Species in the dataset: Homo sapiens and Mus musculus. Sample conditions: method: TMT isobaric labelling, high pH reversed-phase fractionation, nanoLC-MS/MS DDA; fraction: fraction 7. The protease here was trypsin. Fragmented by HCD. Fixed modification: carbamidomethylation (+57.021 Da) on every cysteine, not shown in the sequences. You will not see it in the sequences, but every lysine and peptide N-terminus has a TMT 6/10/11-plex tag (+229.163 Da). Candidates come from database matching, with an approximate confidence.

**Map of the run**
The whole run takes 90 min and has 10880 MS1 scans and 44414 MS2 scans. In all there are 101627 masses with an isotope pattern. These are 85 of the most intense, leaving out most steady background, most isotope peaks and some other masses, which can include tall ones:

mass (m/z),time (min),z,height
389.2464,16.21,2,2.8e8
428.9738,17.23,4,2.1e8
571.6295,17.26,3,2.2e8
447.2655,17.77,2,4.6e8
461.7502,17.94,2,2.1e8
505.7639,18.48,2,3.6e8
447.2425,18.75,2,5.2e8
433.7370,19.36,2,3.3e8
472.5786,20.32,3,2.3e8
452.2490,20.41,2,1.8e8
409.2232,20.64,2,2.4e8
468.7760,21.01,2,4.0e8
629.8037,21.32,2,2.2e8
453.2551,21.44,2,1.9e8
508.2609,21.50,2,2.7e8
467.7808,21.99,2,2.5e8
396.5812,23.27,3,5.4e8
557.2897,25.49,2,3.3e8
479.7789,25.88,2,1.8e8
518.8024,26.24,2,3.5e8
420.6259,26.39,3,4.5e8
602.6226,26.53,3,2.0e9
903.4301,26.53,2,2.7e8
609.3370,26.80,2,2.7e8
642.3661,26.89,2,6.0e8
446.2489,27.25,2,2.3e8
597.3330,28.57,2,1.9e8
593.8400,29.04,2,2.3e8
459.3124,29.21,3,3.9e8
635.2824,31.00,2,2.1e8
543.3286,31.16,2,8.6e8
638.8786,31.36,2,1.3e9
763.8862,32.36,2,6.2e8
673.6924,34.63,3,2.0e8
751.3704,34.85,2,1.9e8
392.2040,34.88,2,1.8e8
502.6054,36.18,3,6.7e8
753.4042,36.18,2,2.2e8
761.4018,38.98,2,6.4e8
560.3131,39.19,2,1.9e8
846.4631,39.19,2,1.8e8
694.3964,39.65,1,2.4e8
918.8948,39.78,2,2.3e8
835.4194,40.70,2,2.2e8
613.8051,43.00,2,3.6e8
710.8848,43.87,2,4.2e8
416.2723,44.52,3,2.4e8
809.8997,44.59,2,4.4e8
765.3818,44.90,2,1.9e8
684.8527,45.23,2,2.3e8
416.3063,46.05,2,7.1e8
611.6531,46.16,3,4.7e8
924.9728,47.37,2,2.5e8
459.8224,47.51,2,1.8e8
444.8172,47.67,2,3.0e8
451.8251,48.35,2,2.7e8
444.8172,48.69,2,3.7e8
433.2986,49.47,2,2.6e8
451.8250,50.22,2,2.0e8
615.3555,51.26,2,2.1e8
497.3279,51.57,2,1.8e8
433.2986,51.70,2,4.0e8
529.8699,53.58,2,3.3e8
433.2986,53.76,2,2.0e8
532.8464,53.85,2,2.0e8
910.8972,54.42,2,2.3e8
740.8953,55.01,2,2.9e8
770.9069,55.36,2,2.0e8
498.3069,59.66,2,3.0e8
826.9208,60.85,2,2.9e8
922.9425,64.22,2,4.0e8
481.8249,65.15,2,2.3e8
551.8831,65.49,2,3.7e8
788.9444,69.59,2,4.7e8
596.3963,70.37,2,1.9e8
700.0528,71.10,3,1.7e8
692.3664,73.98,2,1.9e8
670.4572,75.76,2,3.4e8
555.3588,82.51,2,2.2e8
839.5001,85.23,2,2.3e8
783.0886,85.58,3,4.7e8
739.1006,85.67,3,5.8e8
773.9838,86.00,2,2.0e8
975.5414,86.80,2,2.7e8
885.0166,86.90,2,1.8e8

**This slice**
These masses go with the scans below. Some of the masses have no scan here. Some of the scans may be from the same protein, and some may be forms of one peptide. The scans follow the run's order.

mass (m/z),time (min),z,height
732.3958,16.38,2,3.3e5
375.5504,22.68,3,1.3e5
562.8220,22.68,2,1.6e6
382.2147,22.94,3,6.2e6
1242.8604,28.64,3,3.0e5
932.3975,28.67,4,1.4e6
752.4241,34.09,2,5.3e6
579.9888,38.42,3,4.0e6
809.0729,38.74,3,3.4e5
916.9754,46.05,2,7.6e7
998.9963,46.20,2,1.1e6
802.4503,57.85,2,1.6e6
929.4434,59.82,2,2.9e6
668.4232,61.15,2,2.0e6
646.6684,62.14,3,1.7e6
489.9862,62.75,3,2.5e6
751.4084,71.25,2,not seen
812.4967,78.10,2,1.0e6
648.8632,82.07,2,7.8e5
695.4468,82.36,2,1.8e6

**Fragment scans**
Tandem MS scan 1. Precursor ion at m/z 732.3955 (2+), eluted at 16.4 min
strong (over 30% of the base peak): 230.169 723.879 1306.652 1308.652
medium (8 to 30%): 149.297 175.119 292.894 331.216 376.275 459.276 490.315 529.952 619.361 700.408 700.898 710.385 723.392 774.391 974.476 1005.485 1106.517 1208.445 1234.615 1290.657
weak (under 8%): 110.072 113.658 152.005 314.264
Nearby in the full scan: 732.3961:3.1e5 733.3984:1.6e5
Peptide matches:
* TQSNNAENK 99%
Marked peaks: {"tag ion": 230.17, "b1": 331.22, "y1": 376.28, "b2": 459.28, "y2": 490.32, "y3": 619.36, "precursor-H2O^2": 723.39, "precursor-NH3^2": 723.88, "b5": 774.39, "b7": 974.48}

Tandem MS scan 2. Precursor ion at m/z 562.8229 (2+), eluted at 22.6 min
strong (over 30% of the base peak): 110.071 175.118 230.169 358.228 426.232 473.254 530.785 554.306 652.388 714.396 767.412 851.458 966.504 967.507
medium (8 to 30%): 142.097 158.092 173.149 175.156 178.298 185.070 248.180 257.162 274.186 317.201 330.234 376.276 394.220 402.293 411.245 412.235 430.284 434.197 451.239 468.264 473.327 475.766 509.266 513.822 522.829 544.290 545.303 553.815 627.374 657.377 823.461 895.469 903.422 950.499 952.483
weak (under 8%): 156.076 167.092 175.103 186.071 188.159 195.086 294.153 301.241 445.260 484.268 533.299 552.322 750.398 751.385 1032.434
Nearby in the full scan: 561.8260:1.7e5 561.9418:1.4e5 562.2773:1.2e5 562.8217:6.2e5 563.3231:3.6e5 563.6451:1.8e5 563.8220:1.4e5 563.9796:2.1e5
Peptide matches:
* QDALGHVR 99%
Marked peaks: {"imm. H": 110.07, "y1-NH3": 158.09, "int(GH-CO)": 167.09, "y1": 175.12, "int(GH)": 195.09, "tag ion": 230.17, "y2-NH3": 257.16, "y2": 274.19, "int(GHV)": 294.15, "a1": 330.23, "b1": 358.23, "y3-NH3": 394.22, "y3": 411.25, "b6^2": 426.23, "a2": 445.26, "y4-NH3": 451.24, "y4": 468.26, "b2": 473.25, "b7^2": 475.77, "b3": 544.29, "precursor-H2O^2": 553.82, "precursor-NH3^2": 554.31, "y6": 652.39, "b4": 657.38, "b5": 714.40, "y7": 767.41, "a6": 823.46, "b6": 851.46}

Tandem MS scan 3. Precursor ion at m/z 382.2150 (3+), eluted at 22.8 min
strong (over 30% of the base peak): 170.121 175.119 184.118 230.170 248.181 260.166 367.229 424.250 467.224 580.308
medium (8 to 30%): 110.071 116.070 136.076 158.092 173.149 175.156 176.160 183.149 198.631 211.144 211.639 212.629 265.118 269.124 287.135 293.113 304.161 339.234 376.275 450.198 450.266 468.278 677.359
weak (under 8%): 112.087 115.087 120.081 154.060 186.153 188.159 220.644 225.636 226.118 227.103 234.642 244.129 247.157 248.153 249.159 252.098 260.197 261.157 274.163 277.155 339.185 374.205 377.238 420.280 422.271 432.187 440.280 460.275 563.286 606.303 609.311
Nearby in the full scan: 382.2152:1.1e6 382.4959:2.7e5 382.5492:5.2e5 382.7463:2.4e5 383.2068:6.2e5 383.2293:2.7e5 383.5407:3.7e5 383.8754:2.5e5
Peptide matches:
* HTPLYER 99%
Marked peaks: {"imm. H": 110.07, "imm. R-NH3": 112.09, "imm. Y": 136.08, "y1-NH3": 158.09, "y1": 175.12, "int(PL-CO)": 183.15, "b1^2": 184.12, "int(PL)": 211.14, "b2-H2O^2": 225.64, "tag ion": 230.17, "b2^2": 234.64, "int(LY-CO)": 249.16, "int(YE-CO)": 265.12, "b3-H2O^2": 274.16, "int(LY)": 277.16, "y2-NH3": 287.14, "int(YE)": 293.11, "y2": 304.16, "y5^2": 339.19, "a1": 339.23, "b1": 367.23, "int(PLY)": 374.21, "a2": 440.28, "y3-NH3": 450.20, "b2-H2O": 450.27, "y3": 467.22, "b2": 468.28, "y4-NH3": 563.29, "y4": 580.31, "y5": 677.36}

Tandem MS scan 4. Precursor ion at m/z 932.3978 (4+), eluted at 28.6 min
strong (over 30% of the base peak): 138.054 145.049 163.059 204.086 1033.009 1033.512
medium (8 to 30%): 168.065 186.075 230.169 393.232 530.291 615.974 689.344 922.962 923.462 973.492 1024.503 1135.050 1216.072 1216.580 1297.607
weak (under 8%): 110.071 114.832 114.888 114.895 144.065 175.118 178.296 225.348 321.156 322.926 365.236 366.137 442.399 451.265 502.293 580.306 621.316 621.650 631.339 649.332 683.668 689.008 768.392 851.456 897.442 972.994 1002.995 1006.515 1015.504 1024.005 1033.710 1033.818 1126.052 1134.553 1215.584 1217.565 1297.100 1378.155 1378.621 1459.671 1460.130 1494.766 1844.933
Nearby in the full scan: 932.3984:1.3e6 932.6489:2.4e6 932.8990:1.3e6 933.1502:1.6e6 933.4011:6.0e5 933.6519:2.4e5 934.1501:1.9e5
Peptide matches:
* YHTHEN(HexNAc2Hex9)GTLEIYR 90%
Marked peaks: {"imm. H": 110.07, "HexNAc fragment oxonium": 138.05, "HexNAc fragment oxonium": 144.07, "HexNAc-2H2O oxonium": 168.07, "y1": 175.12, "HexNAc-H2O oxonium": 186.08, "HexNAc oxonium": 204.09, "tag ion": 230.17, "y2-NH3": 321.16, "a1": 365.24, "HexHexNAc oxonium": 366.14, "b1": 393.23, "y3": 451.27, "a2": 502.29, "b2": 530.29, "y4": 580.31, "Y0^3": 621.32, "Y0^3 iso1": 621.65, "b3": 631.34, "Y1^3": 689.01, "b4": 768.39, "y7": 851.46, "b5": 897.44, "Y1^2": 1033.01, "Y2^2": 1134.55, "Y2^2 iso1": 1135.05, "Y3^2": 1215.58}

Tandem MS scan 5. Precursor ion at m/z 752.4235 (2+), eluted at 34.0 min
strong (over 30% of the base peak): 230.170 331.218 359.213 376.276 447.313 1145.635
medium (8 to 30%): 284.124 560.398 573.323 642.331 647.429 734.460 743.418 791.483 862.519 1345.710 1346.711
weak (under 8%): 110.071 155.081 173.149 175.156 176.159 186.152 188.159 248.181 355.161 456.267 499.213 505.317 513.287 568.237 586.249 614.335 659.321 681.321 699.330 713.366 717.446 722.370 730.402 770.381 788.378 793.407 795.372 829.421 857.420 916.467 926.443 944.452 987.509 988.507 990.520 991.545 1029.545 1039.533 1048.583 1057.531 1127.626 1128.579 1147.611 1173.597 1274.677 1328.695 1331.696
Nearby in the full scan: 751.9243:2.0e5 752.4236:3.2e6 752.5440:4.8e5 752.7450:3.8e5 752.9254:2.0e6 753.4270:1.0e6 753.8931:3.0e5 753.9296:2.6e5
Peptide matches:
* EPGEAGSSIAK 99%
Marked peaks: {"int(PG)": 155.08, "tag ion": 230.17, "int(PGE)": 284.12, "a1": 331.22, "int(PGEA)": 355.16, "b1": 359.21, "y1": 376.28, "y2": 447.31, "b2": 456.27, "int(PGEAGS)": 499.21, "b3": 513.29, "y3": 560.40, "y10^2": 573.32, "a4": 614.34, "b4": 642.33, "y4": 647.43, "b5": 713.37, "y5": 734.46, "precursor-H2O^2": 743.42, "b6": 770.38, "y6": 791.48, "a7": 829.42, "b7": 857.42, "y7": 862.52, "b8-H2O": 926.44, "b8": 944.45, "a9": 1029.55, "b9-H2O": 1039.53, "y9": 1048.58, "b9": 1057.53, "y10-H2O": 1127.63, "b10": 1128.58, "y10": 1145.64}

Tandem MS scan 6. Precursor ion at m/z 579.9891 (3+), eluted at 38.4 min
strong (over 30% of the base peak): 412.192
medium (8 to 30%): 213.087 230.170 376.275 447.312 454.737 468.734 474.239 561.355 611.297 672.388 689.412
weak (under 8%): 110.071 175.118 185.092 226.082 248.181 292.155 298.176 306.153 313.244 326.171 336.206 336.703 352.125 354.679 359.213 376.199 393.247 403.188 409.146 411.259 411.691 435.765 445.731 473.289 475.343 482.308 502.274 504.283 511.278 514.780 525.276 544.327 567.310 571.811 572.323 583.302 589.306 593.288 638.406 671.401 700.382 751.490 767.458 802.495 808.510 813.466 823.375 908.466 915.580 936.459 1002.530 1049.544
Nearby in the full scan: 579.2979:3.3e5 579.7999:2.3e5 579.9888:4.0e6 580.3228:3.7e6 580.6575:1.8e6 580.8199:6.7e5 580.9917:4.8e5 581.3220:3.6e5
Peptide matches:
* EDHPDLIQNAK 99%
Marked peaks: {"imm. H": 110.07, "int(PD-CO)": 185.09, "int(PD)": 213.09, "tag ion": 230.17, "b3^2": 306.15, "int(PDL)": 326.17, "b4^2": 354.68, "b1": 359.21, "y1": 376.28, "b5-H2O^2": 403.19, "b5^2": 412.19, "y2": 447.31, "b6^2": 468.73, "b2": 474.24, "b7^2": 525.28, "y3-NH3": 544.33, "y3": 561.36, "int(PDLIQ)": 567.31, "a3": 583.30, "b8^2": 589.31, "b3-H2O": 593.29, "b3": 611.30, "y4-H2O": 671.40, "y4-NH3": 672.39, "y4": 689.41, "y5": 802.50, "b5": 823.38, "a6": 908.47, "y6": 915.58, "b6": 936.46, "b7": 1049.54}

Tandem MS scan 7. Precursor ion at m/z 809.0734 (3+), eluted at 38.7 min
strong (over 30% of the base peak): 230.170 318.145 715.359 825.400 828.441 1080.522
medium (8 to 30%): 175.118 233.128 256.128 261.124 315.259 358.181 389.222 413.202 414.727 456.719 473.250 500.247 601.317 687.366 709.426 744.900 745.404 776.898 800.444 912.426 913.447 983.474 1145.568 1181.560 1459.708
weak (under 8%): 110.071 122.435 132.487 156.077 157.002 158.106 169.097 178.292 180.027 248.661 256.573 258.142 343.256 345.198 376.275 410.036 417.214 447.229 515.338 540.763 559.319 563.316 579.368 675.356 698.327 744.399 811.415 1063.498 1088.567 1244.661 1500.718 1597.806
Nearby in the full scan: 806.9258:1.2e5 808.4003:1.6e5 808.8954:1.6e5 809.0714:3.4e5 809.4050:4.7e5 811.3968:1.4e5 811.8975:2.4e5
Peptide matches:
* DQQNLPYGVTPASPSGHSQGR 99%
Marked peaks: {"imm. H": 110.07, "int(PA)": 169.10, "y1": 175.12, "tag ion": 230.17, "int(PY-CO)": 233.13, "int(PAS)": 256.13, "int(PY)": 261.12, "int(PYG)": 318.15, "b1": 345.20, "y8^2": 413.20, "int(PYGV)": 417.21, "y4": 447.23, "y9^2": 456.72, "b2": 473.25, "y11^2": 540.76, "b3": 601.32, "a4": 687.37, "b4-NH3": 698.33, "b4": 715.36, "a5": 800.44, "b5-NH3": 811.42, "y8": 825.40, "b5": 828.44, "y9": 912.43, "y10": 983.47, "y11-NH3": 1063.50, "y11": 1080.52, "b7": 1088.57, "b8": 1145.57, "y12": 1181.56, "b9": 1244.66, "y15": 1500.72}

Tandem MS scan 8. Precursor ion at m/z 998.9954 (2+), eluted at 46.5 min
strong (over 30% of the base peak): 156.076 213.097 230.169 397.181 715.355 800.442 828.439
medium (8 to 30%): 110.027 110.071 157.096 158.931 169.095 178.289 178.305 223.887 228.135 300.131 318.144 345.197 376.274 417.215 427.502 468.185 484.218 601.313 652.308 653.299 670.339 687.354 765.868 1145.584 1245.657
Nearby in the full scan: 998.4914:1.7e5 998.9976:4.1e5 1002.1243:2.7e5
Against scan 7, this peptide measures about 428.22 Da lighter. The peaks in common include scan 7's b1, b3, b4, b5 and b8. Shifted by that mass: scan 7's y8 to 397.18 (y4 here), y11 to 652.31 (y7 here).
Peptide matches:
* DQQNLPYGVTPASPSGH 99%
Marked peaks: {"imm. H": 110.07, "y1": 156.08, "int(GV)": 157.10, "int(PA)": 169.10, "y2": 213.10, "int(NL)": 228.14, "tag ion": 230.17, "y3": 300.13, "int(PYG)": 318.14, "b1": 345.20, "y4": 397.18, "int(PYGV)": 417.22, "y5": 484.22, "b3": 601.31, "y7": 652.31, "b4": 715.36, "a5": 800.44, "b5": 828.44, "b8": 1145.58}

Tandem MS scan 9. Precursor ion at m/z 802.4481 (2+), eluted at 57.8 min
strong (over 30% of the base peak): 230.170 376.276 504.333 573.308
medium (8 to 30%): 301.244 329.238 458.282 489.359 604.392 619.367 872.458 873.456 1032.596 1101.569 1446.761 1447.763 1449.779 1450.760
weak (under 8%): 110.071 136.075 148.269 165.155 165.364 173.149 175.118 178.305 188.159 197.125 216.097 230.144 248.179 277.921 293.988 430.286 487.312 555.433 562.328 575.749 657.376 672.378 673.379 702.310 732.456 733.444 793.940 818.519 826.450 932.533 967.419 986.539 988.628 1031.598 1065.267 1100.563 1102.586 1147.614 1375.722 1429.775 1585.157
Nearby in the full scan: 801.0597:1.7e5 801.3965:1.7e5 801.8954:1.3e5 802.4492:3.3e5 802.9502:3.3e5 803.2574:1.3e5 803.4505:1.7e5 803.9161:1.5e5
Peptide matches:
* VEDVEALDQK 99%
Marked peaks: {"tag ion": 230.17, "a1": 301.24, "b1": 329.24, "y1": 376.28, "a2": 430.29, "b2": 458.28, "y2-NH3": 487.31, "y2": 504.33, "b3": 573.31, "y3": 619.37, "b4": 672.38, "y4": 732.46, "precursor-NH3^2": 793.94, "b6": 872.46, "b6 iso1": 873.46, "y6": 932.53, "y7": 1031.60, "b8": 1100.56}

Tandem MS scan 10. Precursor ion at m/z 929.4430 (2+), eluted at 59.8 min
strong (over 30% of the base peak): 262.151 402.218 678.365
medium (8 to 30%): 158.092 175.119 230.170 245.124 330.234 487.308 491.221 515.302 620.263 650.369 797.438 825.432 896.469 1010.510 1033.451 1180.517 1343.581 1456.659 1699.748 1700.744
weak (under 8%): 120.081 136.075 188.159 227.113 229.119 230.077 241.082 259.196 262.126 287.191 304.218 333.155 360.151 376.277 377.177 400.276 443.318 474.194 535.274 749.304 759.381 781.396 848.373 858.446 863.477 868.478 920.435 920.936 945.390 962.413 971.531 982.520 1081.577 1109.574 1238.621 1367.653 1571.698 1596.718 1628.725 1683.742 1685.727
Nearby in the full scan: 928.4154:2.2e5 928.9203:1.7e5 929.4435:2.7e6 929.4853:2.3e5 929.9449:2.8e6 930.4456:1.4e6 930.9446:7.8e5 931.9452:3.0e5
Peptide matches:
* GDLYFANVEENDSR 99%
Marked peaks: {"imm. F": 120.08, "imm. Y": 136.08, "y1-NH3": 158.09, "y1": 175.12, "int(DL)": 229.12, "int(ND)": 230.08, "tag ion": 230.17, "y2-NH3": 245.12, "a1": 259.20, "y2": 262.15, "b1": 287.19, "int(FAN)": 333.16, "y3-NH3": 360.15, "y3": 377.18, "b2": 402.22, "y4-NH3": 474.19, "a3": 487.31, "y4": 491.22, "b3": 515.30, "y5": 620.26, "a4": 650.37, "b4": 678.37, "y6": 749.30, "a5": 797.44, "b5": 825.43, "y7": 848.37, "a6": 868.48, "b6": 896.47, "precursor-H2O^2": 920.44, "precursor-NH3^2": 920.94, "y8-NH3": 945.39, "y8": 962.41, "a7": 982.52, "b7": 1010.51, "y9": 1033.45, "b8": 1109.57, "y10": 1180.52, "b9": 1238.62, "y11": 1343.58, "b10": 1367.65, "y12": 1456.66, "y13": 1571.70}

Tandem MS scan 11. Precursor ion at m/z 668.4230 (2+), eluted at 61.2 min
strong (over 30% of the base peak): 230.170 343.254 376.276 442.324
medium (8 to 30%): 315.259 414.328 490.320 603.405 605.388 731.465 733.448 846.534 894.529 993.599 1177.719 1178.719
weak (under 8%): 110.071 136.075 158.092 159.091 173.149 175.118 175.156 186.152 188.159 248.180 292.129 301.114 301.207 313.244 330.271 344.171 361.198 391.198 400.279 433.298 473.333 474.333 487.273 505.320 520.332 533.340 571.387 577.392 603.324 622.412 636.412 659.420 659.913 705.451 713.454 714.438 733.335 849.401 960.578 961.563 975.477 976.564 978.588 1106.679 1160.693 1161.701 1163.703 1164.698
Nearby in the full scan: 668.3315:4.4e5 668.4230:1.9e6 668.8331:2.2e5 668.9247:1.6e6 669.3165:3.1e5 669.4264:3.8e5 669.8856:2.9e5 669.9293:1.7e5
Peptide matches:
* LVYQLNK 99%
Marked peaks: {"imm. Y": 136.08, "tag ion": 230.17, "int(YQ)": 292.13, "a1": 315.26, "b1": 343.25, "y1": 376.28, "int(VYQ)": 391.20, "a2": 414.33, "b2": 442.32, "y2": 490.32, "a3": 577.39, "y3": 603.41, "b3": 605.39, "precursor-H2O^2": 659.42, "precursor-NH3^2": 659.91, "a4": 705.45, "y4-H2O": 713.45, "y4-NH3": 714.44, "y4": 731.47, "b4": 733.45, "b5": 846.53, "y5": 894.53, "b6": 960.58, "y6-NH3": 976.56, "y6": 993.60}

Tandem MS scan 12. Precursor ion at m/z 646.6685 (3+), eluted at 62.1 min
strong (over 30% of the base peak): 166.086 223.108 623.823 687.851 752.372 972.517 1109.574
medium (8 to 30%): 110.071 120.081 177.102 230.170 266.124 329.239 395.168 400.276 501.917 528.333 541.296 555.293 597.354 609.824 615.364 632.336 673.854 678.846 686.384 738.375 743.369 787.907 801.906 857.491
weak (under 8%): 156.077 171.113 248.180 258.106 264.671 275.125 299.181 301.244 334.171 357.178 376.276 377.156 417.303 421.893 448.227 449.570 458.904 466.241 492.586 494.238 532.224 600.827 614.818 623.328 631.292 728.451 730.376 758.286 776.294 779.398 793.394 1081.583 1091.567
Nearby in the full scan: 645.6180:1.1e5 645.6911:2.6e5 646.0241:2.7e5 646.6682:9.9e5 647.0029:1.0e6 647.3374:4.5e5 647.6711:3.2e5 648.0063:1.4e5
Peptide matches:
* VAQSIEDHHQEVIGF 99%
Marked peaks: {"imm. H": 110.07, "imm. F": 120.08, "y1": 166.09, "int(IG)": 171.11, "y2": 223.11, "tag ion": 230.17, "int(QE)": 258.11, "int(HQ)": 266.12, "int(HH)": 275.13, "a1": 301.24, "b1": 329.24, "int(QEV)": 357.18, "int(HQE-H2O)": 377.16, "int(HQE)": 395.17, "b2": 400.28, "int(HQEV)": 494.24, "b3": 528.33, "int(HHQE)": 532.22, "b8^2": 555.29, "b4-H2O": 597.35, "b9-H2O^2": 614.82, "b4": 615.36, "b9^2": 623.82, "b10-H2O^2": 678.85, "b10^2": 687.85, "b5": 728.45, "b11-H2O^2": 743.37, "b11^2": 752.37, "b12-NH3^2": 793.39, "b12^2": 801.91, "b6": 857.49, "b7": 972.52, "a8": 1081.58, "b8-H2O": 1091.57, "b8": 1109.57}

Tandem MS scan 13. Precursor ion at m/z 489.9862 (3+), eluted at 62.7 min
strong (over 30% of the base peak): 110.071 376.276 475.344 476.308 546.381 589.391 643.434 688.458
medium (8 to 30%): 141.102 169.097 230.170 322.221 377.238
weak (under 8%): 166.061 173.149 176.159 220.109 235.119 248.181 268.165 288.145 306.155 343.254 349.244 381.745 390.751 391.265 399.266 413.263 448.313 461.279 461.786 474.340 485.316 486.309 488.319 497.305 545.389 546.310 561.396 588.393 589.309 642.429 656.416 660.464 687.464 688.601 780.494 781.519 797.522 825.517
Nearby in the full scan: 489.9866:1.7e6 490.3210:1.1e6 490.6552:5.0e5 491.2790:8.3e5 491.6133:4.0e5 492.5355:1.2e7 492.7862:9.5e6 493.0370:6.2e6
Peptide matches:
* FVLVHPAVK 99%
Marked peaks: {"imm. H": 110.07, "int(PA-CO)": 141.10, "int(PA)": 169.10, "tag ion": 230.17, "int(HP)": 235.12, "int(PAV)": 268.17, "int(HPA)": 306.16, "y4^2": 322.22, "a1": 349.24, "y1": 376.28, "b1": 377.24, "y5^2": 390.75, "b5^2": 413.26, "a2": 448.31, "b6^2": 461.79, "y2": 475.34, "b2": 476.31, "b7^2": 497.31, "y3": 546.38, "a3": 561.40, "b3": 589.39, "y4": 643.43, "a4": 660.46, "b4": 688.46, "y5": 780.49, "a5": 797.52, "b5": 825.52}

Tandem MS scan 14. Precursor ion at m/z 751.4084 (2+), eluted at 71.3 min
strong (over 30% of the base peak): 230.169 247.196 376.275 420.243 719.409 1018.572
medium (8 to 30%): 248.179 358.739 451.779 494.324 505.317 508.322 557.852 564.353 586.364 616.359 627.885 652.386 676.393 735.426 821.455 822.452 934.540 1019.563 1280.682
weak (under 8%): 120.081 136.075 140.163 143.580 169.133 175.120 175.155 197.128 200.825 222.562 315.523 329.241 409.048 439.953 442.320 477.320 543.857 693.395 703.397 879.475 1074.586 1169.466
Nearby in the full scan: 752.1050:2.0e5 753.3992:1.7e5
Peptide matches:
* W(kyn)PVSM(ox)FEK 90%
Marked peaks: {"imm. F": 120.08, "tag ion": 230.17, "y1": 376.28, "b1": 420.24, "y2": 505.32, "b3": 616.36, "y3": 652.39, "b4": 703.40, "precursor-CH4SO^2": 719.41, "y4-CH4SO": 735.43, "y5-CH4SO": 822.45, "y7-CH4SO": 1018.57}

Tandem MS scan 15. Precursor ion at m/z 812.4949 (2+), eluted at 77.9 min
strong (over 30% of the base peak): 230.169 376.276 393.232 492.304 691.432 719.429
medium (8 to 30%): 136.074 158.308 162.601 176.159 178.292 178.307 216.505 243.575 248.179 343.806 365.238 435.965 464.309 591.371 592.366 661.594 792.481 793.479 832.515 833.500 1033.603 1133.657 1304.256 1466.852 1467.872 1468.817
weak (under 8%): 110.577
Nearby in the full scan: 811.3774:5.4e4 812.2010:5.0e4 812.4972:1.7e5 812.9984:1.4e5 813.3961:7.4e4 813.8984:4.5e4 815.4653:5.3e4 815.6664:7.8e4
Peptide matches:
* YVVQITPAFK 99%
Marked peaks: {"imm. Y": 136.07, "tag ion": 230.17, "a1": 365.24, "y1": 376.28, "b1": 393.23, "a2": 464.31, "b2": 492.30, "b3": 591.37, "y4": 691.43, "b4": 719.43, "y5": 792.48, "b5": 832.52}

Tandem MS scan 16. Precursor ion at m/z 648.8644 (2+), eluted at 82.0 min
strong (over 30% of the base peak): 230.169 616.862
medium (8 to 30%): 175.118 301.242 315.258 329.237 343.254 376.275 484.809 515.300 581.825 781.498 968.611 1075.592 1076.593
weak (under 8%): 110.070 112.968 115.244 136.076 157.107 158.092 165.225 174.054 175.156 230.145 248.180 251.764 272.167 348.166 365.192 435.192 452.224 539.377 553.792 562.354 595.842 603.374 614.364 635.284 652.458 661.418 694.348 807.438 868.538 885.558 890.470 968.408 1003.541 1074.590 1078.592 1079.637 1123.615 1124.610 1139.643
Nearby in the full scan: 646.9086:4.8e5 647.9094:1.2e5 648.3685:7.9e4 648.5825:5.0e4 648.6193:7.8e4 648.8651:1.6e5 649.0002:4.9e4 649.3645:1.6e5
Peptide matches:
* LM(ox)LLESW(kyn)R 40%
* something else 60%
Marked peaks: {"y1-H2O": 157.11, "y1-NH3": 158.09, "y1": 175.12, "tag ion": 230.17, "a1": 315.26, "b1": 343.25, "y2-NH3": 348.17, "y2": 365.19, "y3-NH3": 435.19, "y3": 452.22, "b3-CH4SO": 539.38, "b3": 603.37, "precursor-CH4SO^2": 616.86, "b4-CH4SO": 652.46, "y5": 694.35, "b5-CH4SO": 781.50, "y6": 807.44, "b6-CH4SO": 868.54, "y7-CH4SO": 890.47}

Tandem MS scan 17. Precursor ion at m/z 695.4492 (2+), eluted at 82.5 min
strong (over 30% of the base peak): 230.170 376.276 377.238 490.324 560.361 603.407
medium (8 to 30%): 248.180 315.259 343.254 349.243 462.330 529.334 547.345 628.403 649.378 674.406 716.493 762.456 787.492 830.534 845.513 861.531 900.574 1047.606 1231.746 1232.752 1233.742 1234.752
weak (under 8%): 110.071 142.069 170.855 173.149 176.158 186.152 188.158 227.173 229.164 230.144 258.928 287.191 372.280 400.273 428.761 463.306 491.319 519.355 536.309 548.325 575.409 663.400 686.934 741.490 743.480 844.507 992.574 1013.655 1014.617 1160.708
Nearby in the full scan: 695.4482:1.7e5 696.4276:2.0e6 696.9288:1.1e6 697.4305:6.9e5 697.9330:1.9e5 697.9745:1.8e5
Peptide matches:
* FLILNPSK 99%
Marked peaks: {"int(LI)": 227.17, "tag ion": 230.17, "a1": 349.24, "y1": 376.28, "b1": 377.24, "a2": 462.33, "y2": 463.31, "b2": 490.32, "y3": 560.36, "a3": 575.41, "b3": 603.41, "y4": 674.41, "precursor-NH3^2": 686.93, "b4": 716.49, "y5": 787.49, "b5": 830.53, "y6": 900.57, "y7": 1013.66, "b7": 1014.62}

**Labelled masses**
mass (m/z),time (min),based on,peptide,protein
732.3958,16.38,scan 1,TQSNNAENK,Mark2
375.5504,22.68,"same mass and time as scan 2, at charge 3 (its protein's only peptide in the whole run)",QDALGHVR,Agpat5 (rests on one peptide)
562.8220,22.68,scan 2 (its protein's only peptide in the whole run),QDALGHVR,Agpat5 (rests on one peptide)
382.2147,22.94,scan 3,HTPLYER,FAM120A (or a close relative)
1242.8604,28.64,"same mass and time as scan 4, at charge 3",YHTHEN(HexNAc2Hex9)GTLEIYR,Chl1
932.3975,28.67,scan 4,YHTHEN(HexNAc2Hex9)GTLEIYR,Chl1
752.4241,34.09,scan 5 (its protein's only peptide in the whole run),EPGEAGSSIAK,Tbcd (rests on one peptide)
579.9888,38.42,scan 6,EDHPDLIQNAK,Ubtf
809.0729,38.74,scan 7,DQQNLPYGVTPASPSGHSQGR,Mark2
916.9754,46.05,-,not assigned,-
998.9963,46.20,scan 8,DQQNLPYGVTPASPSGH,Mark2
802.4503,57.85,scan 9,VEDVEALDQK,Pygb
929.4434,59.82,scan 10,GDLYFANVEENDSR,Chl1
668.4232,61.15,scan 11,LVYQLNK,Mab21l2
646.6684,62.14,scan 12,VAQSIEDHHQEVIGF,FAM120A
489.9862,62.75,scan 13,FVLVHPAVK,Crnkl1
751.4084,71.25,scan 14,W(kyn)PVSM(ox)FEK,Pygb
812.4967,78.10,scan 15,YVVQITPAFK,Mab21l2 (or a close relative)
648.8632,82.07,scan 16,LM(ox)LLESW(kyn)R (only a guess),"Crnkl1, if the peptide is right"
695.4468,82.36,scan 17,FLILNPSK,Mark2

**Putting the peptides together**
- Scans 1, 7, 8 and 17: 4 peptides of Serine/threonine-protein kinase MARK2 (Mark2, Q05512). These scans cover residues 284-291, 426-434 and 604-624 of its 776 residues.
- Scans 3 and 12: 2 peptides of Constitutive coactivator of PPAR-gamma-like protein 1 (FAM120A, Q6A0A9). These scans cover residues 159-173 and 425-431 of its 1112 residues. 1 of the peptides could also come from a close relative.
- Scans 4 and 10: 2 peptides of Neural cell adhesion molecule L1-like protein (Chl1, P70232). These scans cover residues 186-199 and 471-483 of its 1209 residues.
- Scans 9 and 14: 2 peptides of Glycogen phosphorylase, brain form (Pygb, Q8CI94). These scans cover residues 388-395 and 716-725 of its 843 residues.
- Scans 11 and 15: 2 peptides of Protein mab-21-like 2 (Mab21l2, Q8BPP1). These scans cover residues 8-14 and 166-175 of its 359 residues. 1 of the peptides could also come from a close relative.